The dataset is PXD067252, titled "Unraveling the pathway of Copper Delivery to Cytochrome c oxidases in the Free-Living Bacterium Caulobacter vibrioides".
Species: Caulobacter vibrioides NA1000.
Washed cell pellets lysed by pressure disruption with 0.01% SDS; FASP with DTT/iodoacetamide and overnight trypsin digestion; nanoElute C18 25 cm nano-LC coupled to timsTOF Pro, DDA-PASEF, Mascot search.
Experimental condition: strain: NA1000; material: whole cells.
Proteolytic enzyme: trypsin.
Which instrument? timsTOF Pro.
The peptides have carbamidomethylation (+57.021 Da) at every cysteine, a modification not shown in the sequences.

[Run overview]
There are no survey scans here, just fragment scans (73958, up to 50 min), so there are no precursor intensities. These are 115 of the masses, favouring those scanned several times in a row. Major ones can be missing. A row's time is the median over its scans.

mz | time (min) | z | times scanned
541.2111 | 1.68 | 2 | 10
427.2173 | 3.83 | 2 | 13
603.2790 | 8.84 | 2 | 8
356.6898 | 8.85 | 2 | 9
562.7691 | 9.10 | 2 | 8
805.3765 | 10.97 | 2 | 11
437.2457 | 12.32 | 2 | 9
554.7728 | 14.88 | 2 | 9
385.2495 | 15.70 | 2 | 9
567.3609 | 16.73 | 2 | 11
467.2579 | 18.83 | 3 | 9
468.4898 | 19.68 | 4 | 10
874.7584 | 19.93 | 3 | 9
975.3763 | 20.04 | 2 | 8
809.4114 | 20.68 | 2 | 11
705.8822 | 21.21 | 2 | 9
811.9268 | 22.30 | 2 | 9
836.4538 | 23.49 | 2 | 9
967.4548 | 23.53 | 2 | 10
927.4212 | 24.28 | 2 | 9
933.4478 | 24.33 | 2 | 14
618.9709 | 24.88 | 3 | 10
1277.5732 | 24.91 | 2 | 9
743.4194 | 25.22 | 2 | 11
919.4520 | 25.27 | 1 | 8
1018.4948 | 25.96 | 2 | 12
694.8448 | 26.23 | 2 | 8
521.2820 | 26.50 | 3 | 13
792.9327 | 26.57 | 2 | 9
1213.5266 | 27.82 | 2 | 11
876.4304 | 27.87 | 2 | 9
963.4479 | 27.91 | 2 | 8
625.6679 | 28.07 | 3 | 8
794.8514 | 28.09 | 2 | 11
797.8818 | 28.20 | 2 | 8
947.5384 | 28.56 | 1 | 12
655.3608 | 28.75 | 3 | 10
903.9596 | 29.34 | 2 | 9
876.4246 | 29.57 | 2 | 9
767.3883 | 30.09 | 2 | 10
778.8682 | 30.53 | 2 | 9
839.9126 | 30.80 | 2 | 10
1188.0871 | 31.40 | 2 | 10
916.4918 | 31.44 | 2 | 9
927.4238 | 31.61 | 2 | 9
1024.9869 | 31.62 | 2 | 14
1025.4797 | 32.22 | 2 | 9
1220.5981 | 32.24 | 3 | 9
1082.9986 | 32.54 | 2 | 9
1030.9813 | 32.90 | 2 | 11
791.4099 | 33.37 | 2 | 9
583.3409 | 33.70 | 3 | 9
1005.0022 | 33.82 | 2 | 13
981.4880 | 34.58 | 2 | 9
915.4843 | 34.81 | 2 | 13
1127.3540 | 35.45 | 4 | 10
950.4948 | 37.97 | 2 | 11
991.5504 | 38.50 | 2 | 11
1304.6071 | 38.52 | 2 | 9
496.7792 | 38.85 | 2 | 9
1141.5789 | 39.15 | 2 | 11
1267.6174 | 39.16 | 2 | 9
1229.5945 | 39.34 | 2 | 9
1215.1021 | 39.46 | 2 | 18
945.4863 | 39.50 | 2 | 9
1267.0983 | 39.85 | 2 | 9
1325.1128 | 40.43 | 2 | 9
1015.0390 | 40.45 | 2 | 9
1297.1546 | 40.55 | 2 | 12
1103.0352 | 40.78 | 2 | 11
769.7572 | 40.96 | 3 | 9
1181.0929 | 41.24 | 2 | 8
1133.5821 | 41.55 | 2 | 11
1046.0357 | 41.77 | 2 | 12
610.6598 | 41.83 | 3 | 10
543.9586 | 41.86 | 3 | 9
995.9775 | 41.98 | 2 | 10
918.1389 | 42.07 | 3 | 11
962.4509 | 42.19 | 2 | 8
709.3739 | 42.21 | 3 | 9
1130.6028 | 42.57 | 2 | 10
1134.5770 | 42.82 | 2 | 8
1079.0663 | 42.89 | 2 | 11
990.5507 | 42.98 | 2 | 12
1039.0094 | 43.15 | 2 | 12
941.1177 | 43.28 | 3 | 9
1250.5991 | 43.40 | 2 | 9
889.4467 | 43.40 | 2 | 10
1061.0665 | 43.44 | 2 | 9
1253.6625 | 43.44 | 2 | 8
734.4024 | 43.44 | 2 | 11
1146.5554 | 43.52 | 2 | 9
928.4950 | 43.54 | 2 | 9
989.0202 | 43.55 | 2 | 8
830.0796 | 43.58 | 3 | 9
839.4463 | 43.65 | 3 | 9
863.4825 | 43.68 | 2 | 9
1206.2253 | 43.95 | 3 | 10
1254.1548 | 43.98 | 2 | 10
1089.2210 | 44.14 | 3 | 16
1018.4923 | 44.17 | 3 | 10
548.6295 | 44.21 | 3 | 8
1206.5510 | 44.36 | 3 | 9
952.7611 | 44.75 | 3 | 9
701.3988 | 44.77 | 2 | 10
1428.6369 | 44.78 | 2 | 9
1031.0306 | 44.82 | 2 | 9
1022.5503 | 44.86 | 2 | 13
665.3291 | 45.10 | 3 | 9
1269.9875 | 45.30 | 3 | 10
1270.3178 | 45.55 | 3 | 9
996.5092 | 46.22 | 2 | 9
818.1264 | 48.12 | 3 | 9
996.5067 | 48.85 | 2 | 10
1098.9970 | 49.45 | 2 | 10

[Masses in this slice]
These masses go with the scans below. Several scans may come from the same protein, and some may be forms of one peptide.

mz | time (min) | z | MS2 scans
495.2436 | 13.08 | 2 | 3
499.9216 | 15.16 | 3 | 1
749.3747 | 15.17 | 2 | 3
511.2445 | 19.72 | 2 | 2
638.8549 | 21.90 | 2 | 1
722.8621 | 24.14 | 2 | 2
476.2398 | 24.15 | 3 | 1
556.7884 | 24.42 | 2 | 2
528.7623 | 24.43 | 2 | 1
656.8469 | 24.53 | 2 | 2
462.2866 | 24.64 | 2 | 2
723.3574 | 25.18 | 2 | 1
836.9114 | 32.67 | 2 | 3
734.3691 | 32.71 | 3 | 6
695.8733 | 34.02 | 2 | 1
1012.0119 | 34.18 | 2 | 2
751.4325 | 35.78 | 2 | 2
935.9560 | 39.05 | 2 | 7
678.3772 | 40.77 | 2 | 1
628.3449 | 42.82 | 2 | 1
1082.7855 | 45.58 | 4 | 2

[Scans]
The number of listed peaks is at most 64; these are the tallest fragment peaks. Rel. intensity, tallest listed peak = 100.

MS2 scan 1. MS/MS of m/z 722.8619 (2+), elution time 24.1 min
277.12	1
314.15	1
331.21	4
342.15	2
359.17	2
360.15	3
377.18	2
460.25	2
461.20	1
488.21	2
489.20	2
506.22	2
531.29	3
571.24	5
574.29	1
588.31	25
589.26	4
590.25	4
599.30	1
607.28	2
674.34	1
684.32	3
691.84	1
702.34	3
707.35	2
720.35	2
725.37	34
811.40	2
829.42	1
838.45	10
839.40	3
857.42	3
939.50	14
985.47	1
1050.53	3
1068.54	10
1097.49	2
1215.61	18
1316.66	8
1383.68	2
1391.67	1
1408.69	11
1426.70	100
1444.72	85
Best match: QTFETLHGAEGVR - 99%
Source protein: Methylglutaconyl-CoA hydratase (CCNA_02251, A0A0H3CA75)
Annotation:
277.12	1	internal FE
314.15	1	?
331.21	4	y3
342.15	2	?
359.17	2	b3-H2O
360.15	3	b3-NH3
377.18	2	b3
460.25	2	y4
461.20	1	?
488.21	2	b4-H2O
489.20	2	b4-NH3
506.22	2	b4
531.29	3	y5
571.24	5	?
574.29	1	?
588.31	25	y6
589.26	4	b5-H2O
590.25	4	b5-NH3
599.30	1	y11-H2O++
607.28	2	b5
674.34	1	?
684.32	3	?
691.84	1	?
702.34	3	b6-H2O
707.35	2	?
720.35	2	b6
725.37	34	y7
811.40	2	?
829.42	1	a7
838.45	10	y8
839.40	3	b7-H2O
857.42	3	b7
939.50	14	y9
985.47	1	b9
1050.53	3	y10-H2O
1068.54	10	y10
1097.49	2	b10-NH3
1215.61	18	y11
1316.66	8	y12
1383.68	2	?
1391.67	1	?
1408.69	11	?
1426.70	100	?
1444.72	85	precursor

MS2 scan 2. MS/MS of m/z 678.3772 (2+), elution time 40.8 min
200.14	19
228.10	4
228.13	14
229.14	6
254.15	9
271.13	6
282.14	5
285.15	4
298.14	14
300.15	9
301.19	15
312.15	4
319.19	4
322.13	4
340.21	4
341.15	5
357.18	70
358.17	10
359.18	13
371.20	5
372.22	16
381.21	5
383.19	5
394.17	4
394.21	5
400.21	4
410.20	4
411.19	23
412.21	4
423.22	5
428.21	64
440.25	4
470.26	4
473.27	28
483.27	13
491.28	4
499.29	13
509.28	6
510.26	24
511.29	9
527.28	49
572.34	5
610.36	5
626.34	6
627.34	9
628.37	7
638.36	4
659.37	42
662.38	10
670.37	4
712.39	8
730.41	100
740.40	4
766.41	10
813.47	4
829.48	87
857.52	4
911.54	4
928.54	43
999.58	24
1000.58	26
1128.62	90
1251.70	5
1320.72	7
Best match: unidentified

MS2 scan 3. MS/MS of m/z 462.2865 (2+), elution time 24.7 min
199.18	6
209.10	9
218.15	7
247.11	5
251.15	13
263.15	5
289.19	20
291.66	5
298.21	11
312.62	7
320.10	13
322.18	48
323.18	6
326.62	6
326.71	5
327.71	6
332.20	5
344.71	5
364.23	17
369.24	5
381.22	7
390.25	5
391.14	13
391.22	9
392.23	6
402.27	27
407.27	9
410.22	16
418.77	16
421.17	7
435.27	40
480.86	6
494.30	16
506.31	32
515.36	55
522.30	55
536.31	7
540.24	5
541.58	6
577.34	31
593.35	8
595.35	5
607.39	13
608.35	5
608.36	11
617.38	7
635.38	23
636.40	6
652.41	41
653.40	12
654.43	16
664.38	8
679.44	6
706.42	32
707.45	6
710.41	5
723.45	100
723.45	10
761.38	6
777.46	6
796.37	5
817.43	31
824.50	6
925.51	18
Best match: SIAHLIAAK - 99%
Source protein: Feruloyl-CoA synthetase (CCNA_03446, A0A0H3CBL8)
Annotation:
199.18	6	?
209.10	9	internal AH
218.15	7	y2
247.11	5	?
251.15	13	internal HL
263.15	5	?
289.19	20	y3
291.66	5	?
298.21	11	internal LIA
312.62	7	?
320.10	13	?
322.18	48	internal IAH
323.18	6	?
326.62	6	?
326.71	5	y6++
327.71	6	?
332.20	5	?
344.71	5	b7-H2O++
364.23	17	?
369.24	5	?
381.22	7	?
390.25	5	?
391.14	13	?
391.22	9	b4-H2O
392.23	6	?
402.27	27	y4
407.27	9	?
410.22	16	?
418.77	16	y8++
421.17	7	?
435.27	40	internal IAHL
480.86	6	?
494.30	16	a5
506.31	32	?
515.36	55	y5
522.30	55	b5
536.31	7	?
540.24	5	?
541.58	6	?
577.34	31	?
593.35	8	?
595.35	5	?
607.39	13	a6
608.35	5	?
608.36	11	?
617.38	7	b6-H2O
635.38	23	b6
636.40	6	?
652.41	41	y6
653.40	12	?
654.43	16	?
664.38	8	?
679.44	6	?
706.42	32	b7
707.45	6	?
710.41	5	?
723.45	100	y7
723.45	10	?
761.38	6	?
777.46	6	b8
796.37	5	?
817.43	31	?
824.50	6	?
925.51	18	?

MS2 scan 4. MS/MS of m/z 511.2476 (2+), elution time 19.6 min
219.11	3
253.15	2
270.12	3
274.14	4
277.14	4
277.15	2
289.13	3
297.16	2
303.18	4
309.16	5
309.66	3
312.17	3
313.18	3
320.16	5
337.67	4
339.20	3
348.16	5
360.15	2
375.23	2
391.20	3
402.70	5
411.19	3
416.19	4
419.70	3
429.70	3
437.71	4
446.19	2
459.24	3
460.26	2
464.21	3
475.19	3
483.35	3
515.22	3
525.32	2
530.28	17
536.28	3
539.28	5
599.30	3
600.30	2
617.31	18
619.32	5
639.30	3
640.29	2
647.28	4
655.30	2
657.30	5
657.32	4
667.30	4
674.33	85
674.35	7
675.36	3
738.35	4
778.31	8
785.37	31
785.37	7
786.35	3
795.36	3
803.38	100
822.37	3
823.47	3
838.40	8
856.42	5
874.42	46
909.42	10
Best match: unassigned

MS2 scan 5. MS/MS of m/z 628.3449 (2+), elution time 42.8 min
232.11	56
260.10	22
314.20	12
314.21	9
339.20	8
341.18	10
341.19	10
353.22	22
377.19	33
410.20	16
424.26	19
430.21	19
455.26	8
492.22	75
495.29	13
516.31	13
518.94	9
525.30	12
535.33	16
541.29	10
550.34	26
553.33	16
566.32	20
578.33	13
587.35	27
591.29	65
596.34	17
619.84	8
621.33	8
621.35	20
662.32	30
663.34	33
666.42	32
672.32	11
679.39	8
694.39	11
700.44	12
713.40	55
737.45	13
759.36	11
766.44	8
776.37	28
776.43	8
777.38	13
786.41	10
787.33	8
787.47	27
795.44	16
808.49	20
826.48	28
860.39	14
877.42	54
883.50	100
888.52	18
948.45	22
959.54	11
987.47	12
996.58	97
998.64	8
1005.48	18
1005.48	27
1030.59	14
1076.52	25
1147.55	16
Best match: CVLGIYYLVR - 99%
Source protein: Conserved hypothetical membrane protein (CCNA_00416, A0A0H3C5A2)
Annotation:
232.11	56	a2
260.10	22	b2
314.20	12	?
314.21	9	?
339.20	8	?
341.18	10	?
341.19	10	?
353.22	22	?
377.19	33	?
410.20	16	?
424.26	19	?
430.21	19	b4
455.26	8	?
492.22	75	?
495.29	13	?
516.31	13	?
518.94	9	?
525.30	12	?
535.33	16	?
541.29	10	?
550.34	26	y4
553.33	16	?
566.32	20	?
578.33	13	?
587.35	27	?
591.29	65	?
596.34	17	?
619.84	8	precursor-NH3++
621.33	8	?
621.35	20	?
662.32	30	?
663.34	33	?
666.42	32	?
672.32	11	?
679.39	8	?
694.39	11	?
700.44	12	?
713.40	55	y5
737.45	13	?
759.36	11	?
766.44	8	?
776.37	28	?
776.43	8	?
777.38	13	?
786.41	10	?
787.33	8	?
787.47	27	?
795.44	16	?
808.49	20	?
826.48	28	y6
860.39	14	?
877.42	54	?
883.50	100	y7
888.52	18	?
948.45	22	?
959.54	11	?
987.47	12	?
996.58	97	y8
998.64	8	?
1005.48	18	?
1005.48	27	?
1030.59	14	?
1076.52	25	?
1147.55	16	?
Probable co-eluting peptide: LVTPAALAAAGATNAVDAMR/3 at m/z 628.67, with 314.21 is b3; 492.22 is y4; 553.33 is b6; 591.29 is y5; 666.42 is b7; 737.45 is b8; 776.37 is y7; 808.49 is b9; 877.42 is y8; 948.45 is y9; 1005.48 is y10; 1076.52 is y11; 1147.55 is y12

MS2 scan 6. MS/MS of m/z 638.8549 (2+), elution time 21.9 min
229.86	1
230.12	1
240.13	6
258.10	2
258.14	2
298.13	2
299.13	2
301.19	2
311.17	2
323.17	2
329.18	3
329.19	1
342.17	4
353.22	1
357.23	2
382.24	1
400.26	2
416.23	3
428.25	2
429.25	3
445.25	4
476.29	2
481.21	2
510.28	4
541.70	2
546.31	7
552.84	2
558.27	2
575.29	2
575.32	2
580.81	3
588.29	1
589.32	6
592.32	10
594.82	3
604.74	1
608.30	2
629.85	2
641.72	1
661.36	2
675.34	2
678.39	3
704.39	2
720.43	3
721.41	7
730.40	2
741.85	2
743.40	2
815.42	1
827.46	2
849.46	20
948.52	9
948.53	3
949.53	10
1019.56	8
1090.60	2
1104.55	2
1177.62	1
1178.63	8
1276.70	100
Best match: VSAAVEKFQAAR - 99%
Source protein: PHB granule-associated protein, phasin2 (CCNA_02242, A0A0H3CBK2)
Annotation:
229.86	1	?
230.12	1	internal SAA
240.13	6	b3-H2O
258.10	2	?
258.14	2	b3
298.13	2	?
299.13	2	?
301.19	2	a4
311.17	2	b4-H2O
323.17	2	?
329.18	3	?
329.19	1	b4
342.17	4	?
353.22	1	?
357.23	2	?
382.24	1	?
400.26	2	?
416.23	3	y7-H2O++
428.25	2	b5
429.25	3	?
445.25	4	y4
476.29	2	?
481.21	2	?
510.28	4	y9++
541.70	2	?
546.31	7	?
552.84	2	?
558.27	2	?
575.29	2	y5-NH3
575.32	2	?
580.81	3	y11-NH3++
588.29	1	?
589.32	6	y11++
592.32	10	y5
594.82	3	?
604.74	1	?
608.30	2	?
629.85	2	precursor-H2O++
641.72	1	?
661.36	2	?
675.34	2	?
678.39	3	?
704.39	2	?
720.43	3	y6
721.41	7	?
730.40	2	?
741.85	2	?
743.40	2	?
815.42	1	b8-NH3
827.46	2	?
849.46	20	y7
948.52	9	y8
948.53	3	?
949.53	10	y8 M+1
1019.56	8	y9
1090.60	2	y10
1104.55	2	?
1177.62	1	y11
1178.63	8	?
1276.70	100	precursor

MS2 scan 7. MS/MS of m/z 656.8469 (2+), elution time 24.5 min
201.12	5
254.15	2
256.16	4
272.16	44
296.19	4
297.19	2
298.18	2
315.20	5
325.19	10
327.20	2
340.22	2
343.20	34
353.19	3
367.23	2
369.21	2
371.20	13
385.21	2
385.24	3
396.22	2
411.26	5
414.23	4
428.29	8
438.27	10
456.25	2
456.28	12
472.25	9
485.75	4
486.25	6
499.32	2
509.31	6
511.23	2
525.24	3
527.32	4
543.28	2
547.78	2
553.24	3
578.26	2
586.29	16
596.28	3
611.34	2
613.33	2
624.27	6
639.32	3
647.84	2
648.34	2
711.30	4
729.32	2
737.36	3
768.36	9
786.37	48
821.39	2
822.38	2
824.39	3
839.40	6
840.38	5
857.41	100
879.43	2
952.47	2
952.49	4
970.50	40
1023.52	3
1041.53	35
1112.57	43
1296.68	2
Best match: SLAALAEANTHSK - 99%
Source protein: PHB granule-associated protein, phasin2 (CCNA_02242, A0A0H3CBK2)
Annotation:
201.12	5	b2
254.15	2	b3-H2O
256.16	4	internal LAA
272.16	44	b3
296.19	4	?
297.19	2	?
298.18	2	?
315.20	5	a4
325.19	10	b4-H2O
327.20	2	internal AALA
340.22	2	?
343.20	34	b4
353.19	3	y3-H2O
367.23	2	?
369.21	2	?
371.20	13	y3
385.21	2	internal ALAE
385.24	3	?
396.22	2	?
411.26	5	?
414.23	4	?
428.29	8	a5
438.27	10	b5-H2O
456.25	2	?
456.28	12	b5
472.25	9	y4
485.75	4	y9++
486.25	6	?
499.32	2	a6
509.31	6	b6-H2O
511.23	2	?
525.24	3	?
527.32	4	b6
543.28	2	?
547.78	2	y11-H2O++
553.24	3	?
578.26	2	?
586.29	16	y5
596.28	3	?
611.34	2	?
613.33	2	y12++
624.27	6	?
639.32	3	y6-H2O
647.84	2	precursor-H2O++
648.34	2	precursor-NH3++
711.30	4	?
729.32	2	?
737.36	3	?
768.36	9	y7-H2O
786.37	48	y7
821.39	2	?
822.38	2	?
824.39	3	?
839.40	6	y8-H2O
840.38	5	y8-NH3
857.41	100	y8
879.43	2	?
952.47	2	?
952.49	4	y9-H2O
970.50	40	y9
1023.52	3	y10-H2O
1041.53	35	y10
1112.57	43	y11
1296.68	2	?

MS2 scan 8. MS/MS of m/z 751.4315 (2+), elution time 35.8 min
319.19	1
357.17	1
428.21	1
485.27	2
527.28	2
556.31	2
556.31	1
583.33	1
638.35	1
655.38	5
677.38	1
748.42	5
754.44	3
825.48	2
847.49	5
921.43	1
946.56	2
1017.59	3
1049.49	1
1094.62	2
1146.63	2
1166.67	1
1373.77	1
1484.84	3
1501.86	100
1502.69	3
Best match: KNLEAVVASVTAATK - 99%
Source protein: PHB granule-associated protein, phasin2 (CCNA_02242, A0A0H3CBK2)
Annotation:
319.19	1	y3
357.17	1	internal NLE
428.21	1	internal NLEA
485.27	2	b4
527.28	2	?
556.31	2	b5
556.31	1	?
583.33	1	b12-H2O++
638.35	1	b6-NH3
655.38	5	b6
677.38	1	y7
748.42	5	y8
754.44	3	b7
825.48	2	b8
847.49	5	y9
921.43	1	?
946.56	2	y10
1017.59	3	y11
1049.49	1	?
1094.62	2	b11-H2O
1146.63	2	y12
1166.67	1	?
1373.77	1	y14
1484.84	3	?
1501.86	100	precursor
1502.69	3	?

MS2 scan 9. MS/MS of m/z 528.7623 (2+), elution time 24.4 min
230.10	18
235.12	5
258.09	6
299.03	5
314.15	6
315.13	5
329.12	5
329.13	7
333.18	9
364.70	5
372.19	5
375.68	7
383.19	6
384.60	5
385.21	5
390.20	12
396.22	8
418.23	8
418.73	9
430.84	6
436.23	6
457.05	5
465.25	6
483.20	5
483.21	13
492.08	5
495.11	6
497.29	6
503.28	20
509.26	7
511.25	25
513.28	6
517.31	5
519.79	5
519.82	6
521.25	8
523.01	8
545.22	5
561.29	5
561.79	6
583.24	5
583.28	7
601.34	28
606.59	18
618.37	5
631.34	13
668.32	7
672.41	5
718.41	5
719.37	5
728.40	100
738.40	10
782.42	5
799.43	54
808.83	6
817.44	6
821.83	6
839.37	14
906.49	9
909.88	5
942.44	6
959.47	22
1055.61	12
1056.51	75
Best match: PCAPGAIGDAK - 99%
Source protein: Methylglutaconyl-CoA hydratase (CCNA_02251, A0A0H3CA75)
Annotation:
230.10	18	a2
235.12	5	?
258.09	6	b2
299.03	5	?
314.15	6	?
315.13	5	?
329.12	5	?
329.13	7	b3
333.18	9	y3
364.70	5	y8++
372.19	5	y4-H2O
375.68	7	?
383.19	6	?
384.60	5	?
385.21	5	?
390.20	12	y4
396.22	8	internal PGAIG
418.23	8	?
418.73	9	?
430.84	6	?
436.23	6	?
457.05	5	?
465.25	6	?
483.20	5	?
483.21	13	b5
492.08	5	?
495.11	6	?
497.29	6	?
503.28	20	y5
509.26	7	?
511.25	25	internal PGAIGD
513.28	6	?
517.31	5	?
519.79	5	?
519.82	6	?
521.25	8	?
523.01	8	?
545.22	5	?
561.29	5	?
561.79	6	?
583.24	5	?
583.28	7	?
601.34	28	?
606.59	18	?
618.37	5	?
631.34	13	y7
668.32	7	?
672.41	5	?
718.41	5	?
719.37	5	?
728.40	100	y8
738.40	10	?
782.42	5	?
799.43	54	y9
808.83	6	?
817.44	6	?
821.83	6	?
839.37	14	b9
906.49	9	?
909.88	5	?
942.44	6	y10-NH3
959.47	22	y10
1055.61	12	?
1056.51	75	precursor

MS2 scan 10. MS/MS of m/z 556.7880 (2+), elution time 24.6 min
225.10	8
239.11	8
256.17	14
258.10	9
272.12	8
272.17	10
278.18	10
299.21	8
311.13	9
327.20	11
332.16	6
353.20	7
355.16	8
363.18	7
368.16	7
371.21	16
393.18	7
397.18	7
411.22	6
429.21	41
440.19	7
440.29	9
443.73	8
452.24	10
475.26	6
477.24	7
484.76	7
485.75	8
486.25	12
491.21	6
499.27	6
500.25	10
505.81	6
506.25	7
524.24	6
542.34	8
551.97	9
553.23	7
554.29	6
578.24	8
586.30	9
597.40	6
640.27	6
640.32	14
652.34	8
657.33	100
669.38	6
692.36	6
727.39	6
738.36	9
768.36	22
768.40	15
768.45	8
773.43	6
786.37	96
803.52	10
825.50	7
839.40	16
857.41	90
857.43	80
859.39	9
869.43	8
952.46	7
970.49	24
Against scan 7, the neutral mass is about 200.12 Da lighter. Recurring here: that scan's y3, y5, y7, y8, y9 and y9++. Moved by the same mass: scan 7's b5 to 256.17 (b3 here), b6 to 327.20 (b4 here).
Best match: AALAEANTHSK - 99%
Source protein: PHB granule-associated protein, phasin2 (CCNA_02242, A0A0H3CBK2)
Annotation:
225.10	8	?
239.11	8	?
256.17	14	b3
258.10	9	?
272.12	8	?
272.17	10	?
278.18	10	?
299.21	8	a4
311.13	9	?
327.20	11	b4
332.16	6	?
353.20	7	y3-H2O
355.16	8	?
363.18	7	?
368.16	7	?
371.21	16	y3
393.18	7	?
397.18	7	?
411.22	6	?
429.21	41	y8++
440.19	7	internal NTHS
440.29	9	?
443.73	8	?
452.24	10	?
475.26	6	?
477.24	7	y9-NH3++
484.76	7	?
485.75	8	y9++
486.25	12	?
491.21	6	?
499.27	6	?
500.25	10	?
505.81	6	?
506.25	7	?
524.24	6	?
542.34	8	?
551.97	9	?
553.23	7	?
554.29	6	?
578.24	8	?
586.30	9	y5
597.40	6	?
640.27	6	?
640.32	14	y6-NH3
652.34	8	?
657.33	100	y6
669.38	6	?
692.36	6	?
727.39	6	?
738.36	9	?
768.36	22	y7-H2O
768.40	15	?
768.45	8	?
773.43	6	?
786.37	96	y7
803.52	10	?
825.50	7	?
839.40	16	y8-H2O
857.41	90	y8
857.43	80	?
859.39	9	?
869.43	8	?
952.46	7	?
970.49	24	y9

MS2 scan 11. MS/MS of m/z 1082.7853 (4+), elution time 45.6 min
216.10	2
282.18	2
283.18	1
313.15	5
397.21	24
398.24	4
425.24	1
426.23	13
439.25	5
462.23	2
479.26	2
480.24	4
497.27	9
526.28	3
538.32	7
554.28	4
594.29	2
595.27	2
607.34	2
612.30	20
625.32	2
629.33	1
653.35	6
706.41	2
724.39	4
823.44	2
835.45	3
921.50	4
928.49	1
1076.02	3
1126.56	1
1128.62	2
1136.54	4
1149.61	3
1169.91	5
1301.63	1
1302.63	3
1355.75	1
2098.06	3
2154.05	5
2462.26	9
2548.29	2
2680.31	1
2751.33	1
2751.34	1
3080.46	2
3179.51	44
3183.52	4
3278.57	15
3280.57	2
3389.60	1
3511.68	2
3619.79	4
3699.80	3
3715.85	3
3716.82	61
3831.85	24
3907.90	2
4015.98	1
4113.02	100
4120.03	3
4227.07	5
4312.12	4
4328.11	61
Best match: TNPIADPIVEVPDTDAMSPLVHMDSTPEGAVTVWINRPDK - 90%
Source protein: Methylglutaconyl-CoA hydratase (CCNA_02251, A0A0H3CA75)
Annotation:
216.10	2	b2
282.18	2	?
283.18	1	?
313.15	5	b3
397.21	24	internal PIAD
398.24	4	a4
425.24	1	internal DPIV
426.23	13	b4
439.25	5	internal PIVE
462.23	2	?
479.26	2	b5-H2O
480.24	4	b5-NH3
497.27	9	b5
526.28	3	?
538.32	7	internal PIVEV
554.28	4	?
594.29	2	b6-H2O
595.27	2	b6-NH3
607.34	2	internal PIADPI
612.30	20	b6
625.32	2	?
629.33	1	y5
653.35	6	?
706.41	2	?
724.39	4	?
823.44	2	?
835.45	3	?
921.50	4	b9
928.49	1	y7
1076.02	3	?
1126.56	1	y20++
1128.62	2	y9
1136.54	4	y31+++
1149.61	3	b11
1169.91	5	?
1301.63	1	y36+++
1302.63	3	?
1355.75	1	y12
2098.06	3	?
2154.05	5	?
2462.26	9	y22
2548.29	2	?
2680.31	1	y24
2751.33	1	?
2751.34	1	y25
3080.46	2	?
3179.51	44	y29
3183.52	4	?
3278.57	15	y30
3280.57	2	?
3389.60	1	y31-H2O
3511.68	2	?
3619.79	4	y33
3699.80	3	b35
3715.85	3	?
3716.82	61	y34
3831.85	24	y35
3907.90	2	?
4015.98	1	y37
4113.02	100	y38
4120.03	3	?
4227.07	5	y39
4312.12	4	?
4328.11	61	precursor

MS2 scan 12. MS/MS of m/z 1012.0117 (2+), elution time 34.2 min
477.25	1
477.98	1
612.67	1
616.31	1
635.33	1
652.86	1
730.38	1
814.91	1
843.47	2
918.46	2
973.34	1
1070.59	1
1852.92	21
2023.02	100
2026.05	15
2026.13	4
Best match: AVPQTHGMMAGVIAGQEGLR - 60%
Source protein: Feruloyl-CoA synthetase (CCNA_03446, A0A0H3CBL8), if the peptide is right
Annotation:
477.25	1	?
477.98	1	?
612.67	1	?
616.31	1	b6-H2O
635.33	1	?
652.86	1	?
730.38	1	y7
814.91	1	?
843.47	2	y8
918.46	2	y18-NH3++
973.34	1	?
1070.59	1	y11
1852.92	21	y18
2023.02	100	precursor
2026.05	15	?
2026.13	4	?

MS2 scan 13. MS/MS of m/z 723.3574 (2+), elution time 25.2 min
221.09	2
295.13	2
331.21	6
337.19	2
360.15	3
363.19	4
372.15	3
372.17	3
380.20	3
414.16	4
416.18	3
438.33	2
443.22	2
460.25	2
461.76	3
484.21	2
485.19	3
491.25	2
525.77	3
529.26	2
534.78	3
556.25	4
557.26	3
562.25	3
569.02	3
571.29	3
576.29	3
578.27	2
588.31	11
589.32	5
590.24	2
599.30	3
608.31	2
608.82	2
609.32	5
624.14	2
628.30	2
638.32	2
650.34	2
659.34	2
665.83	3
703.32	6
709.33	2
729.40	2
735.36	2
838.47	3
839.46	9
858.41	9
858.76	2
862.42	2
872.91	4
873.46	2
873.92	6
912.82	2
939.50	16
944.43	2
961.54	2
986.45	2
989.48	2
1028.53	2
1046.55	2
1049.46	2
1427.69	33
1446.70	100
Relative to scan 1, the neutral mass is about 0.99 Da heavier. The peaks in common include that scan's y3, y4, y6, y8 and y9. Shifted by that mass: that scan's b7 to 858.41, b9 to 986.45.
Best match: Q[Deamidated]TFETLHGAEGVR - 95%
Source protein: Methylglutaconyl-CoA hydratase (CCNA_02251, A0A0H3CA75)
Annotation:
221.09	2	?
295.13	2	?
331.21	6	y3
337.19	2	?
360.15	3	b3-H2O
363.19	4	y7++
372.15	3	?
372.17	3	?
380.20	3	?
414.16	4	?
416.18	3	?
438.33	2	?
443.22	2	y4-NH3
460.25	2	y4
461.76	3	?
484.21	2	?
485.19	3	?
491.25	2	internal FETL
525.77	3	y10-H2O++
529.26	2	?
534.78	3	y10++
556.25	4	?
557.26	3	?
562.25	3	?
569.02	3	?
571.29	3	y6-NH3
576.29	3	?
578.27	2	?
588.31	11	y6
589.32	5	?
590.24	2	b5-H2O
599.30	3	y11-H2O++
608.31	2	y11++
608.82	2	?
609.32	5	?
624.14	2	?
628.30	2	?
638.32	2	?
650.34	2	?
659.34	2	?
665.83	3	?
703.32	6	b6-H2O
709.33	2	?
729.40	2	?
735.36	2	?
838.47	3	y8
839.46	9	?
858.41	9	b7
858.76	2	?
862.42	2	?
872.91	4	?
873.46	2	?
873.92	6	?
912.82	2	?
939.50	16	y9
944.43	2	?
961.54	2	?
986.45	2	b9
989.48	2	?
1028.53	2	?
1046.55	2	?
1049.46	2	?
1427.69	33	?
1446.70	100	?

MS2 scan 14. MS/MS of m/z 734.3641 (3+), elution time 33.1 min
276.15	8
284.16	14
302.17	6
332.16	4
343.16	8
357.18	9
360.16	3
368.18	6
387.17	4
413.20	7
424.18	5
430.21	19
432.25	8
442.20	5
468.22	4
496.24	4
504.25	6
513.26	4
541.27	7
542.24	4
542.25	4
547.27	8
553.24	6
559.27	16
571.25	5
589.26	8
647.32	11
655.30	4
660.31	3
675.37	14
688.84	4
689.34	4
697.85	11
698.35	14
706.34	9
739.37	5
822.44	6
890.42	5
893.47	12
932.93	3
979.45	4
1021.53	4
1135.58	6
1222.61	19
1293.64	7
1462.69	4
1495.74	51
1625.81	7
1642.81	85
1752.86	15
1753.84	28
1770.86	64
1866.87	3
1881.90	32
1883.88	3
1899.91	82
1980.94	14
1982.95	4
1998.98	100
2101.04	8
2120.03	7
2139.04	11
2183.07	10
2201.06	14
Best match: TTVEQFTTASNQAFKDGVEK - 99%
Source protein: PHB granule-associated protein, phasin2 (CCNA_02242, A0A0H3CBK2)
Annotation:
276.15	8	y2
284.16	14	b3-H2O
302.17	6	b3
332.16	4	?
343.16	8	?
357.18	9	internal VEQ
360.16	3	?
368.18	6	?
387.17	4	?
413.20	7	b4-H2O
424.18	5	?
430.21	19	?
432.25	8	y4
442.20	5	?
468.22	4	?
496.24	4	?
504.25	6	internal VEQF
513.26	4	?
541.27	7	b5-H2O
542.24	4	b5-NH3
542.25	4	?
547.27	8	y5
553.24	6	?
559.27	16	b5
571.25	5	?
589.26	8	?
647.32	11	y12++
655.30	4	?
660.31	3	?
675.37	14	y6
688.84	4	y13-H2O++
689.34	4	y13-NH3++
697.85	11	y13++
698.35	14	y13++ M+1
706.34	9	b6
739.37	5	y14-H2O++
822.44	6	y7
890.42	5	b8-H2O
893.47	12	y8
932.93	3	?
979.45	4	?
1021.53	4	y9
1135.58	6	y10
1222.61	19	y11
1293.64	7	y12
1462.69	4	?
1495.74	51	y14
1625.81	7	?
1642.81	85	y15
1752.86	15	y16-H2O
1753.84	28	y16-NH3
1770.86	64	y16
1866.87	3	?
1881.90	32	y17-H2O
1883.88	3	?
1899.91	82	y17
1980.94	14	?
1982.95	4	?
1998.98	100	y18
2101.04	8	?
2120.03	7	?
2139.04	11	?
2183.07	10	?
2201.06	14	precursor

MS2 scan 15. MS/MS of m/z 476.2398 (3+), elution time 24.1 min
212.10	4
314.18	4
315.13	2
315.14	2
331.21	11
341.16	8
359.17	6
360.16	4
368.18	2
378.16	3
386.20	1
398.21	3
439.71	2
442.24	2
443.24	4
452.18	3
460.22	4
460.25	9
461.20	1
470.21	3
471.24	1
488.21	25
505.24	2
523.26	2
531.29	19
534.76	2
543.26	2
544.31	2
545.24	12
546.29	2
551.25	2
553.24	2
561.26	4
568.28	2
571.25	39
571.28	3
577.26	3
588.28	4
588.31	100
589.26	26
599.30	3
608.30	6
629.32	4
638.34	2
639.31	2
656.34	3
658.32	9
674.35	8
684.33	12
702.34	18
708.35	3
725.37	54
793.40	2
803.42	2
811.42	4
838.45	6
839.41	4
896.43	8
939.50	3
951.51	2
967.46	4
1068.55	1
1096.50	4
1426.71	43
Compared with scan 1, this peptide measures about 18.01 Da lighter. Shared peaks include scan 1's y3, y4, y5, y6, y7, y8, y9 and y10. Shifted by that mass: scan 1's b3 to 359.17, b4 to 488.21, b5 to 589.26, b6 to 702.34, b7 to 839.41.
Best match: QT[Dehydrated]FETLHGAEGVR - 75%; else QTFE[Dehydrated]TLHGAEGVR - 10%
Too few site-determining ions to place the modification firmly.
Source protein: Methylglutaconyl-CoA hydratase (CCNA_02251, A0A0H3CA75)
Annotation for the leading candidate:
212.10	4	b2
314.18	4	y3-NH3
315.13	2	internal GAEG
315.14	2	?
331.21	11	y3
341.16	8	b3-H2O
359.17	6	b3
360.16	4	internal T[Dehydrated]FE
368.18	2	?
378.16	3	internal FET
386.20	1	?
398.21	3	?
439.71	2	b8-H2O++
442.24	2	y4-H2O
443.24	4	?
452.18	3	?
460.22	4	a4
460.25	9	y4
461.20	1	internal T[Dehydrated]FET
470.21	3	b4-H2O
471.24	1	?
488.21	25	b4
505.24	2	?
523.26	2	?
531.29	19	y5
534.76	2	?
543.26	2	?
544.31	2	?
545.24	12	?
546.29	2	?
551.25	2	?
553.24	2	?
561.26	4	a5
568.28	2	?
571.25	39	b5-H2O
571.28	3	y6-NH3
577.26	3	b11++
588.28	4	?
588.31	100	y6
589.26	26	b5
599.30	3	y11-H2O++
608.30	6	y11++
629.32	4	?
638.34	2	?
639.31	2	?
656.34	3	?
658.32	9	?
674.35	8	a6
684.33	12	b6-H2O
702.34	18	b6
708.35	3	y7-NH3
725.37	54	y7
793.40	2	?
803.42	2	?
811.42	4	?
838.45	6	y8
839.41	4	b7
896.43	8	b8
939.50	3	y9
951.51	2	?
967.46	4	b9
1068.55	1	y10
1096.50	4	b10
1426.71	43	precursor

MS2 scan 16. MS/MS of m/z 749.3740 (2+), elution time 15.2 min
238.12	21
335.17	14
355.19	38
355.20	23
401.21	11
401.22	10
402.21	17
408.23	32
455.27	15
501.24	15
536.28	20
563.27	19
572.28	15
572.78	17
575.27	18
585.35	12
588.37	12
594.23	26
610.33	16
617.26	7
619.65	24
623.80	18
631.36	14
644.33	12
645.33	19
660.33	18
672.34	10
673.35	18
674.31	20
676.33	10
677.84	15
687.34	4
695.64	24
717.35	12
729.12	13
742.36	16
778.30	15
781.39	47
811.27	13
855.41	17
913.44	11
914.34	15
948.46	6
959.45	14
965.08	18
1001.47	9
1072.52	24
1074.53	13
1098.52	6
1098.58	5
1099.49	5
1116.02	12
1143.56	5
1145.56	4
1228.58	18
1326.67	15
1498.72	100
Best match: GPTVAAGYHKDPER - 99%
Source protein: Feruloyl-CoA synthetase (CCNA_03446, A0A0H3CBL8)
Annotation:
238.12	21	b3-H2O
335.17	14	?
355.19	38	b4
355.20	23	?
401.21	11	y3
401.22	10	?
402.21	17	?
408.23	32	b5-H2O
455.27	15	?
501.24	15	y8++
536.28	20	b7-H2O
563.27	19	y10-H2O++
572.28	15	y10++
572.78	17	y10++ M+1
575.27	18	?
585.35	12	?
588.37	12	?
594.23	26	?
610.33	16	?
617.26	7	?
619.65	24	?
623.80	18	?
631.36	14	?
644.33	12	y5
645.33	19	?
660.33	18	?
672.34	10	y12++
673.35	18	?
674.31	20	?
676.33	10	?
677.84	15	?
687.34	4	?
695.64	24	?
717.35	12	b8
729.12	13	?
742.36	16	?
778.30	15	?
781.39	47	y6
811.27	13	?
855.41	17	?
913.44	11	?
914.34	15	?
948.46	6	?
959.45	14	?
965.08	18	?
1001.47	9	y8
1072.52	24	y9
1074.53	13	?
1098.52	6	?
1098.58	5	?
1099.49	5	?
1116.02	12	?
1143.56	5	y10
1145.56	4	?
1228.58	18	?
1326.67	15	y12-NH3
1498.72	100	?

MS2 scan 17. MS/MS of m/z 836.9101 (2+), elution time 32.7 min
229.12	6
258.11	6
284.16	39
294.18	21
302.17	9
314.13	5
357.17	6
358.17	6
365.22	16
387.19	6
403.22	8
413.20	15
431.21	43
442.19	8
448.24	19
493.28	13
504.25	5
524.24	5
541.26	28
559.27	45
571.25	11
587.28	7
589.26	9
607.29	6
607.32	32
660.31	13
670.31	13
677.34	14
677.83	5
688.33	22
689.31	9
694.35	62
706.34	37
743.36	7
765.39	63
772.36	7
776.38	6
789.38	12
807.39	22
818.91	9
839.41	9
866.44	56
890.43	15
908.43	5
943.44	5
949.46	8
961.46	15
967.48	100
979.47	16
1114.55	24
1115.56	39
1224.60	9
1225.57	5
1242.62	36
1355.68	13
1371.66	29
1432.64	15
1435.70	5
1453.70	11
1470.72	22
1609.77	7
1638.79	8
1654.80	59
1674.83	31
Compared with scan 14, the neutral mass is about 528.26 Da lighter. Shared peaks include that scan's b3, b5 and b6. Shifted by that mass: scan 14's y9 to 493.28 (y4 here), y10 to 607.32 (y5 here), y11 to 694.35 (y6 here), y12 to 765.39 (y7 here), y14 to 967.48 (y9 here).
Best match: TTVEQFTTASNQAFK - 99%
Source protein: PHB granule-associated protein, phasin2 (CCNA_02242, A0A0H3CBK2)
Annotation:
229.12	6	internal VE
258.11	6	internal EQ
284.16	39	b3-H2O
294.18	21	y2
302.17	9	b3
314.13	5	?
357.17	6	internal VEQ
358.17	6	?
365.22	16	y3
387.19	6	?
403.22	8	a4
413.20	15	b4-H2O
431.21	43	b4
442.19	8	?
448.24	19	?
493.28	13	y4
504.25	5	internal VEQF
524.24	5	?
541.26	28	b5-H2O
559.27	45	b5
571.25	11	?
587.28	7	?
589.26	9	?
607.29	6	?
607.32	32	y5
660.31	13	?
670.31	13	?
677.34	14	?
677.83	5	?
688.33	22	b6-H2O
689.31	9	b6-NH3
694.35	62	y6
706.34	37	b6
743.36	7	?
765.39	63	y7
772.36	7	?
776.38	6	?
789.38	12	b7-H2O
807.39	22	b7
818.91	9	?
839.41	9	?
866.44	56	y8
890.43	15	b8-H2O
908.43	5	b8
943.44	5	?
949.46	8	?
961.46	15	b9-H2O
967.48	100	y9
979.47	16	b9
1114.55	24	y10
1115.56	39	?
1224.60	9	y11-H2O
1225.57	5	?
1242.62	36	y11
1355.68	13	?
1371.66	29	y12
1432.64	15	?
1435.70	5	?
1453.70	11	y13-NH3
1470.72	22	y13
1609.77	7	?
1638.79	8	?
1654.80	59	?
1674.83	31	?

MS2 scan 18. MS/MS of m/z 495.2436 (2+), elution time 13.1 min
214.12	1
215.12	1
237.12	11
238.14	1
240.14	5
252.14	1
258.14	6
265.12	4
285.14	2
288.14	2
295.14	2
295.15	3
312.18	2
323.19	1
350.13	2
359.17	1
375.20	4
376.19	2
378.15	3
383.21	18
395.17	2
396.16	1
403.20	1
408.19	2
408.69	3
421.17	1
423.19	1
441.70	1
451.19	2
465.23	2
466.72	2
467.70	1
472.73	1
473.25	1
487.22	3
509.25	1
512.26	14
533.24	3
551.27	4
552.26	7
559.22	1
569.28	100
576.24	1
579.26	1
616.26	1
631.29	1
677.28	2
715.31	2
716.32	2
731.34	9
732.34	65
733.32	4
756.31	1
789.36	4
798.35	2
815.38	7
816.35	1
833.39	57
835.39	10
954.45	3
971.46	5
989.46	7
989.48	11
Best match: GVTYGEAHR - 99%
Source protein: Feruloyl-CoA synthetase (CCNA_03446, A0A0H3CBL8)
Annotation:
214.12	1	?
215.12	1	?
237.12	11	internal TY-CO
238.14	1	?
240.14	5	b3-H2O
252.14	1	?
258.14	6	b3
265.12	4	internal TY
285.14	2	y5++
288.14	2	?
295.14	2	?
295.15	3	y2-NH3
312.18	2	y2
323.19	1	?
350.13	2	internal YGE
359.17	1	?
375.20	4	?
376.19	2	?
378.15	3	?
383.21	18	y3
395.17	2	?
396.16	1	?
403.20	1	b4-H2O
408.19	2	b8++
408.69	3	y7-NH3++
421.17	1	internal YGEA
423.19	1	?
441.70	1	?
451.19	2	?
465.23	2	?
466.72	2	y8++
467.70	1	?
472.73	1	?
473.25	1	?
487.22	3	?
509.25	1	?
512.26	14	y4
533.24	3	?
551.27	4	y5-H2O
552.26	7	y5-NH3
559.22	1	?
569.28	100	y5
576.24	1	?
579.26	1	?
616.26	1	?
631.29	1	?
677.28	2	?
715.31	2	y6-NH3
716.32	2	?
731.34	9	?
732.34	65	y6
733.32	4	?
756.31	1	?
789.36	4	?
798.35	2	?
815.38	7	b8
816.35	1	y7-NH3
833.39	57	y7
835.39	10	?
954.45	3	?
971.46	5	?
989.46	7	?
989.48	11	?

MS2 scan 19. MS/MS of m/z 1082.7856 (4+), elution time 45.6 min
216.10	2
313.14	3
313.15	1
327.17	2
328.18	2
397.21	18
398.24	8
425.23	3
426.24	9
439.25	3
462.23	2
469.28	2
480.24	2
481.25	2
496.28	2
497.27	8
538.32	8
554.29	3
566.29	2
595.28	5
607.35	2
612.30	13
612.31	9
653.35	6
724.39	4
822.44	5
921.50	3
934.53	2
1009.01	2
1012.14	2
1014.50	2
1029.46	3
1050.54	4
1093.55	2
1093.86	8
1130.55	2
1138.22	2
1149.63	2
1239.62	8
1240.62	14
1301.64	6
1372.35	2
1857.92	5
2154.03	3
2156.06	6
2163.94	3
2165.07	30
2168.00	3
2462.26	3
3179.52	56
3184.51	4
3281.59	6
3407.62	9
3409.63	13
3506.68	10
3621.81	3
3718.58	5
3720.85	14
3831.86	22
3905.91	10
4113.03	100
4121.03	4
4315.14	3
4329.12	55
Same precursor as scan 11 and at about the same time. Shared peaks include scan 11's b6, b9, b11, y22, y29, y35, y36+++ and y38.
Best match: TNPIADPIVEVPDTDAMSPLVHMDSTPEGAVTVWINRPDK - 90%
Source protein: Methylglutaconyl-CoA hydratase (CCNA_02251, A0A0H3CA75)
Annotation:
216.10	2	b2
313.14	3	?
313.15	1	b3
327.17	2	?
328.18	2	internal VEV
397.21	18	internal PIAD
398.24	8	a4
425.23	3	?
426.24	9	b4
439.25	3	?
462.23	2	?
469.28	2	?
480.24	2	b5-NH3
481.25	2	?
496.28	2	?
497.27	8	b5
538.32	8	internal PIVEV
554.29	3	?
566.29	2	?
595.28	5	b6-NH3
607.35	2	internal PIADPI
612.30	13	b6
612.31	9	y5-NH3
653.35	6	?
724.39	4	?
822.44	5	b8
921.50	3	b9
934.53	2	?
1009.01	2	?
1012.14	2	?
1014.50	2	?
1029.46	3	?
1050.54	4	b10
1093.55	2	y30+++
1093.86	8	?
1130.55	2	?
1138.22	2	?
1149.63	2	b11
1239.62	8	y34+++
1240.62	14	?
1301.64	6	y36+++
1372.35	2	?
1857.92	5	?
2154.03	3	?
2156.06	6	?
2163.94	3	?
2165.07	30	?
2168.00	3	?
2462.26	3	y22
3179.52	56	y29
3184.51	4	?
3281.59	6	?
3407.62	9	y31
3409.63	13	?
3506.68	10	y32
3621.81	3	?
3718.58	5	?
3720.85	14	?
3831.86	22	y35
3905.91	10	?
4113.03	100	y38
4121.03	4	?
4315.14	3	?
4329.12	55	?

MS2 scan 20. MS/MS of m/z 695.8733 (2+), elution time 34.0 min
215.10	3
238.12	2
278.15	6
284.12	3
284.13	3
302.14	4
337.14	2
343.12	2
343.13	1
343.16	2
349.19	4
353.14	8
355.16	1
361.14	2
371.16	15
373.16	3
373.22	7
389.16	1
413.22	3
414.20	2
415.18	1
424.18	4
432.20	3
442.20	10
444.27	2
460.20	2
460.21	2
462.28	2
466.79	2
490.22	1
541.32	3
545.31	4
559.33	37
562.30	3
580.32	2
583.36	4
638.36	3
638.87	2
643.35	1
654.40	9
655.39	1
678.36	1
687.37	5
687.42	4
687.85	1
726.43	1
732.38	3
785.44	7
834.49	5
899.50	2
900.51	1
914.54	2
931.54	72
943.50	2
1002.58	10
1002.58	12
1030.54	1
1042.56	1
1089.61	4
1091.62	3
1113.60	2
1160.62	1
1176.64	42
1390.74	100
Best match: DVSSAPFKPLAMK - 99%
Source protein: Feruloyl-CoA synthetase (CCNA_03446, A0A0H3CBL8)
Annotation:
215.10	3	b2
238.12	2	?
278.15	6	y2
284.12	3	?
284.13	3	b3-H2O
302.14	4	b3
337.14	2	?
343.12	2	?
343.13	1	?
343.16	2	internal SSAP
349.19	4	y3
353.14	8	?
355.16	1	?
361.14	2	?
371.16	15	b4-H2O
373.16	3	?
373.22	7	internal PFK
389.16	1	b4
413.22	3	internal PLAM
414.20	2	?
415.18	1	?
424.18	4	?
432.20	3	?
442.20	10	b5-H2O
444.27	2	y4-H2O
460.20	2	b5
460.21	2	?
462.28	2	y4
466.79	2	?
490.22	1	?
541.32	3	?
545.31	4	y10++
559.33	37	y5
562.30	3	?
580.32	2	y11-NH3++
583.36	4	internal PFKPL
638.36	3	y12++
638.87	2	?
643.35	1	?
654.40	9	internal PFKPLA
655.39	1	?
678.36	1	?
687.37	5	precursor-NH3++
687.42	4	y6
687.85	1	?
726.43	1	?
732.38	3	?
785.44	7	?
834.49	5	y7
899.50	2	?
900.51	1	?
914.54	2	?
931.54	72	y8
943.50	2	?
1002.58	10	?
1002.58	12	y9
1030.54	1	?
1042.56	1	b10
1089.61	4	y10
1091.62	3	?
1113.60	2	b11
1160.62	1	?
1176.64	42	y11
1390.74	100	precursor

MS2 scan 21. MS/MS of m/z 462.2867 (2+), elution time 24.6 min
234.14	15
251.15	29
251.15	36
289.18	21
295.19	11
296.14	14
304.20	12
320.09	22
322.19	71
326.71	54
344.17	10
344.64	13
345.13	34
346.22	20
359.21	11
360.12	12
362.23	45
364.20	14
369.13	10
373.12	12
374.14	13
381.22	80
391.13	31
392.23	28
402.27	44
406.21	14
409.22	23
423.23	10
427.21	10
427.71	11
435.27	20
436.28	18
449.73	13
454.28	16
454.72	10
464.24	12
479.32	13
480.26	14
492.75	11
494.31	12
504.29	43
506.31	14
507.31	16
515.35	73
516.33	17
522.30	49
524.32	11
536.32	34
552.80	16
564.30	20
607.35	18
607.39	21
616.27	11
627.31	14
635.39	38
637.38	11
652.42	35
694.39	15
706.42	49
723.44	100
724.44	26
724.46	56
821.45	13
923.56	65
Same precursor as scan 3 and at about the same time. The peaks in common include that scan's b6, b7, y3, y4, y5, y6, y6++ and y7.
Best match: SIAHLIAAK - 99%
Source protein: Feruloyl-CoA synthetase (CCNA_03446, A0A0H3CBL8)
Annotation:
234.14	15	?
251.15	29	?
251.15	36	?
289.18	21	y3
295.19	11	?
296.14	14	?
304.20	12	?
320.09	22	?
322.19	71	internal IAH
326.71	54	y6++
344.17	10	?
344.64	13	?
345.13	34	?
346.22	20	?
359.21	11	?
360.12	12	?
362.23	45	y7++
364.20	14	?
369.13	10	?
373.12	12	?
374.14	13	?
381.22	80	a4
391.13	31	?
392.23	28	?
402.27	44	y4
406.21	14	?
409.22	23	b4
423.23	10	?
427.21	10	?
427.71	11	?
435.27	20	internal IAHL
436.28	18	?
449.73	13	?
454.28	16	?
454.72	10	?
464.24	12	?
479.32	13	?
480.26	14	?
492.75	11	?
494.31	12	a5
504.29	43	b5-H2O
506.31	14	?
507.31	16	?
515.35	73	y5
516.33	17	?
522.30	49	b5
524.32	11	?
536.32	34	?
552.80	16	?
564.30	20	?
607.35	18	?
607.39	21	a6
616.27	11	?
627.31	14	?
635.39	38	b6
637.38	11	?
652.42	35	y6
694.39	15	?
706.42	49	b7
723.44	100	y7
724.44	26	?
724.46	56	?
821.45	13	?
923.56	65	?

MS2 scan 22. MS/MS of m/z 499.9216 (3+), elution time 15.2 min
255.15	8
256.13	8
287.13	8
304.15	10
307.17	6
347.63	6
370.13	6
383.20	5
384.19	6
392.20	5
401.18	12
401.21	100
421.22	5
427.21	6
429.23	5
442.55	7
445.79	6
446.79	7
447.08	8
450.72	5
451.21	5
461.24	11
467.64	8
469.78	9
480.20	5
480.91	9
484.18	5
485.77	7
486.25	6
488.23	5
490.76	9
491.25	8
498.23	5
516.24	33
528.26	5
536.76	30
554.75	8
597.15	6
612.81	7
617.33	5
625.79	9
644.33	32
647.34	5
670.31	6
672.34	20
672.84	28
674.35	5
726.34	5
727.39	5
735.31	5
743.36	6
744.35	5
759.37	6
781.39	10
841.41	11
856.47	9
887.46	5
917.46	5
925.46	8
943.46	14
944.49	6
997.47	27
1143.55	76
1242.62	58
The same neutral mass as scan 16, at another charge and at about the same time. Recurring here: scan 16's y3, y5, y6, y10 and y12++.
Best match: GPTVAAGYHKDPER - 99%
Source protein: Feruloyl-CoA synthetase (CCNA_03446, A0A0H3CBL8)
Annotation:
255.15	8	?
256.13	8	b3
287.13	8	y2-NH3
304.15	10	?
307.17	6	?
347.63	6	?
370.13	6	?
383.20	5	?
384.19	6	y3-NH3
392.20	5	?
401.18	12	?
401.21	100	y3
421.22	5	?
427.21	6	?
429.23	5	internal YHK
442.55	7	?
445.79	6	?
446.79	7	?
447.08	8	?
450.72	5	?
451.21	5	?
461.24	11	?
467.64	8	?
469.78	9	?
480.20	5	?
480.91	9	y13+++
484.18	5	?
485.77	7	?
486.25	6	internal GYHK
488.23	5	?
490.76	9	?
491.25	8	?
498.23	5	y4-H2O
516.24	33	y4
528.26	5	?
536.76	30	y9++
554.75	8	?
597.15	6	?
612.81	7	y11-H2O++
617.33	5	?
625.79	9	?
644.33	32	y5
647.34	5	?
670.31	6	?
672.34	20	y12++
672.84	28	y12++ M+1
674.35	5	?
726.34	5	?
727.39	5	?
735.31	5	?
743.36	6	?
744.35	5	?
759.37	6	?
781.39	10	y6
841.41	11	?
856.47	9	?
887.46	5	?
917.46	5	?
925.46	8	?
943.46	14	?
944.49	6	?
997.47	27	?
1143.55	76	y10
1242.62	58	y11

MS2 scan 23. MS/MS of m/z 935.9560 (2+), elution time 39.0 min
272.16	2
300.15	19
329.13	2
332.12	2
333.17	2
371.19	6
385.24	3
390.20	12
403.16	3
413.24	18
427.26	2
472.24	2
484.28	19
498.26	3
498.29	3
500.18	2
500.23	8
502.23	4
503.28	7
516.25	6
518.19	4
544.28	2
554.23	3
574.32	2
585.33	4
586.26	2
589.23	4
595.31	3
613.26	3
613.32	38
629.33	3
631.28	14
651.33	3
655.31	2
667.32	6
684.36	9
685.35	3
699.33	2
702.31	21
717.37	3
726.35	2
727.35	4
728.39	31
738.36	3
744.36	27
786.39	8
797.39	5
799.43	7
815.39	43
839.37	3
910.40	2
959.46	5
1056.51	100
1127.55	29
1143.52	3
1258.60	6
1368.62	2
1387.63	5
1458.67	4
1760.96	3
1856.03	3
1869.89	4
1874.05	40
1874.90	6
Relative to scan 9, this peptide measures about 814.39 Da heavier. The peaks in common include scan 9's y3, y4, y5, y8, y9 and y10. Moved by the same mass: scan 9's b3 to 1143.52 (b11 here).
Best match: DALIAEMAPCAPGAIGDAK - 99%
Source protein: Methylglutaconyl-CoA hydratase (CCNA_02251, A0A0H3CA75)
Annotation:
272.16	2	a3
300.15	19	b3
329.13	2	internal APC
332.12	2	?
333.17	2	y3
371.19	6	?
385.24	3	a4
390.20	12	y4
403.16	3	internal AEMA
413.24	18	b4
427.26	2	?
472.24	2	?
484.28	19	b5
498.26	3	?
498.29	3	?
500.18	2	?
500.23	8	?
502.23	4	?
503.28	7	y5
516.25	6	?
518.19	4	?
544.28	2	?
554.23	3	?
574.32	2	y6
585.33	4	a6
586.26	2	?
589.23	4	?
595.31	3	b6-H2O
613.26	3	?
613.32	38	b6
629.33	3	?
631.28	14	?
651.33	3	?
655.31	2	?
667.32	6	?
684.36	9	?
685.35	3	?
699.33	2	?
702.31	21	?
717.37	3	?
726.35	2	b7-H2O
727.35	4	?
728.39	31	y8
738.36	3	?
744.36	27	b7
786.39	8	?
797.39	5	b8-H2O
799.43	7	y9
815.39	43	b8
839.37	3	?
910.40	2	?
959.46	5	y10
1056.51	100	y11
1127.55	29	y12
1143.52	3	b11
1258.60	6	y13
1368.62	2	b14
1387.63	5	y14
1458.67	4	y15
1760.96	3	?
1856.03	3	?
1869.89	4	?
1874.05	40	?
1874.90	6	?

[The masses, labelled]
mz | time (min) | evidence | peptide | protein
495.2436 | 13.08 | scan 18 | GVTYGEAHR | Feruloyl-CoA synthetase (A0A0H3CBL8)
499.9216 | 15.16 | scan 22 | GPTVAAGYHKDPER | Feruloyl-CoA synthetase (A0A0H3CBL8)
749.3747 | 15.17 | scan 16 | GPTVAAGYHKDPER | Feruloyl-CoA synthetase (A0A0H3CBL8)
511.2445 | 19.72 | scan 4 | not assigned | -
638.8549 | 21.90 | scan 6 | VSAAVEKFQAAR | PHB granule-associated protein, phasin2 (A0A0H3CBK2)
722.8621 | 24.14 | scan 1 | QTFETLHGAEGVR | Methylglutaconyl-CoA hydratase (A0A0H3CA75)
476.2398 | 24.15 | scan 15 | QT[Dehydrated]FETLHGAEGVR (site uncertain) | Methylglutaconyl-CoA hydratase (A0A0H3CA75)
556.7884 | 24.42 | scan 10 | AALAEANTHSK | PHB granule-associated protein, phasin2 (A0A0H3CBK2)
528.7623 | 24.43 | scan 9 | PCAPGAIGDAK | Methylglutaconyl-CoA hydratase (A0A0H3CA75)
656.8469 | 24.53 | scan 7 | SLAALAEANTHSK | PHB granule-associated protein, phasin2 (A0A0H3CBK2)
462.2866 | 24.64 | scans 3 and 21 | SIAHLIAAK | Feruloyl-CoA synthetase (A0A0H3CBL8)
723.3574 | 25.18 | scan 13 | Q[Deamidated]TFETLHGAEGVR | Methylglutaconyl-CoA hydratase (A0A0H3CA75)
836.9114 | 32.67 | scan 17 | TTVEQFTTASNQAFK | PHB granule-associated protein, phasin2 (A0A0H3CBK2)
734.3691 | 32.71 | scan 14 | TTVEQFTTASNQAFKDGVEK | PHB granule-associated protein, phasin2 (A0A0H3CBK2)
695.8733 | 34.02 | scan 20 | DVSSAPFKPLAMK | Feruloyl-CoA synthetase (A0A0H3CBL8)
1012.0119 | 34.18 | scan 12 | AVPQTHGMMAGVIAGQEGLR (uncertain) | Feruloyl-CoA synthetase (A0A0H3CBL8), if the peptide is right
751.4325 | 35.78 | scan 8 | KNLEAVVASVTAATK | PHB granule-associated protein, phasin2 (A0A0H3CBK2)
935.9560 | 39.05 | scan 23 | DALIAEMAPCAPGAIGDAK | Methylglutaconyl-CoA hydratase (A0A0H3CA75)
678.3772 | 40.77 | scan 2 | not assigned | -
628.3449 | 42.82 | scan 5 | CVLGIYYLVR | Conserved hypothetical membrane protein (A0A0H3C5A2)
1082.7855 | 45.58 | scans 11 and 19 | TNPIADPIVEVPDTDAMSPLVHMDSTPEGAVTVWINRPDK | Methylglutaconyl-CoA hydratase (A0A0H3CA75)

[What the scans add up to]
- Scans 1, 9, 11, 13, 15, 19 and 23: 4 peptides of Methylglutaconyl-CoA hydratase (CCNA_02251, A0A0H3CA75). These scans cover residues 2-41, 55-67 and 212-230 of its 279 residues.
- Scans 3, 16, 18, 20, 21 and 22: 4 peptides of Feruloyl-CoA synthetase (CCNA_03446, A0A0H3CBL8). These scans cover residues 12-24, 52-60, 82-90 and 431-444 of its 621 residues. Scan 12 may belong here too.
- Scans 6, 7, 8, 10, 14 and 17: 6 peptides of PHB granule-associated protein, phasin2 (CCNA_02242, A0A0H3CBK2). These scans cover residues 9-56 and 133-144 of its 144 residues.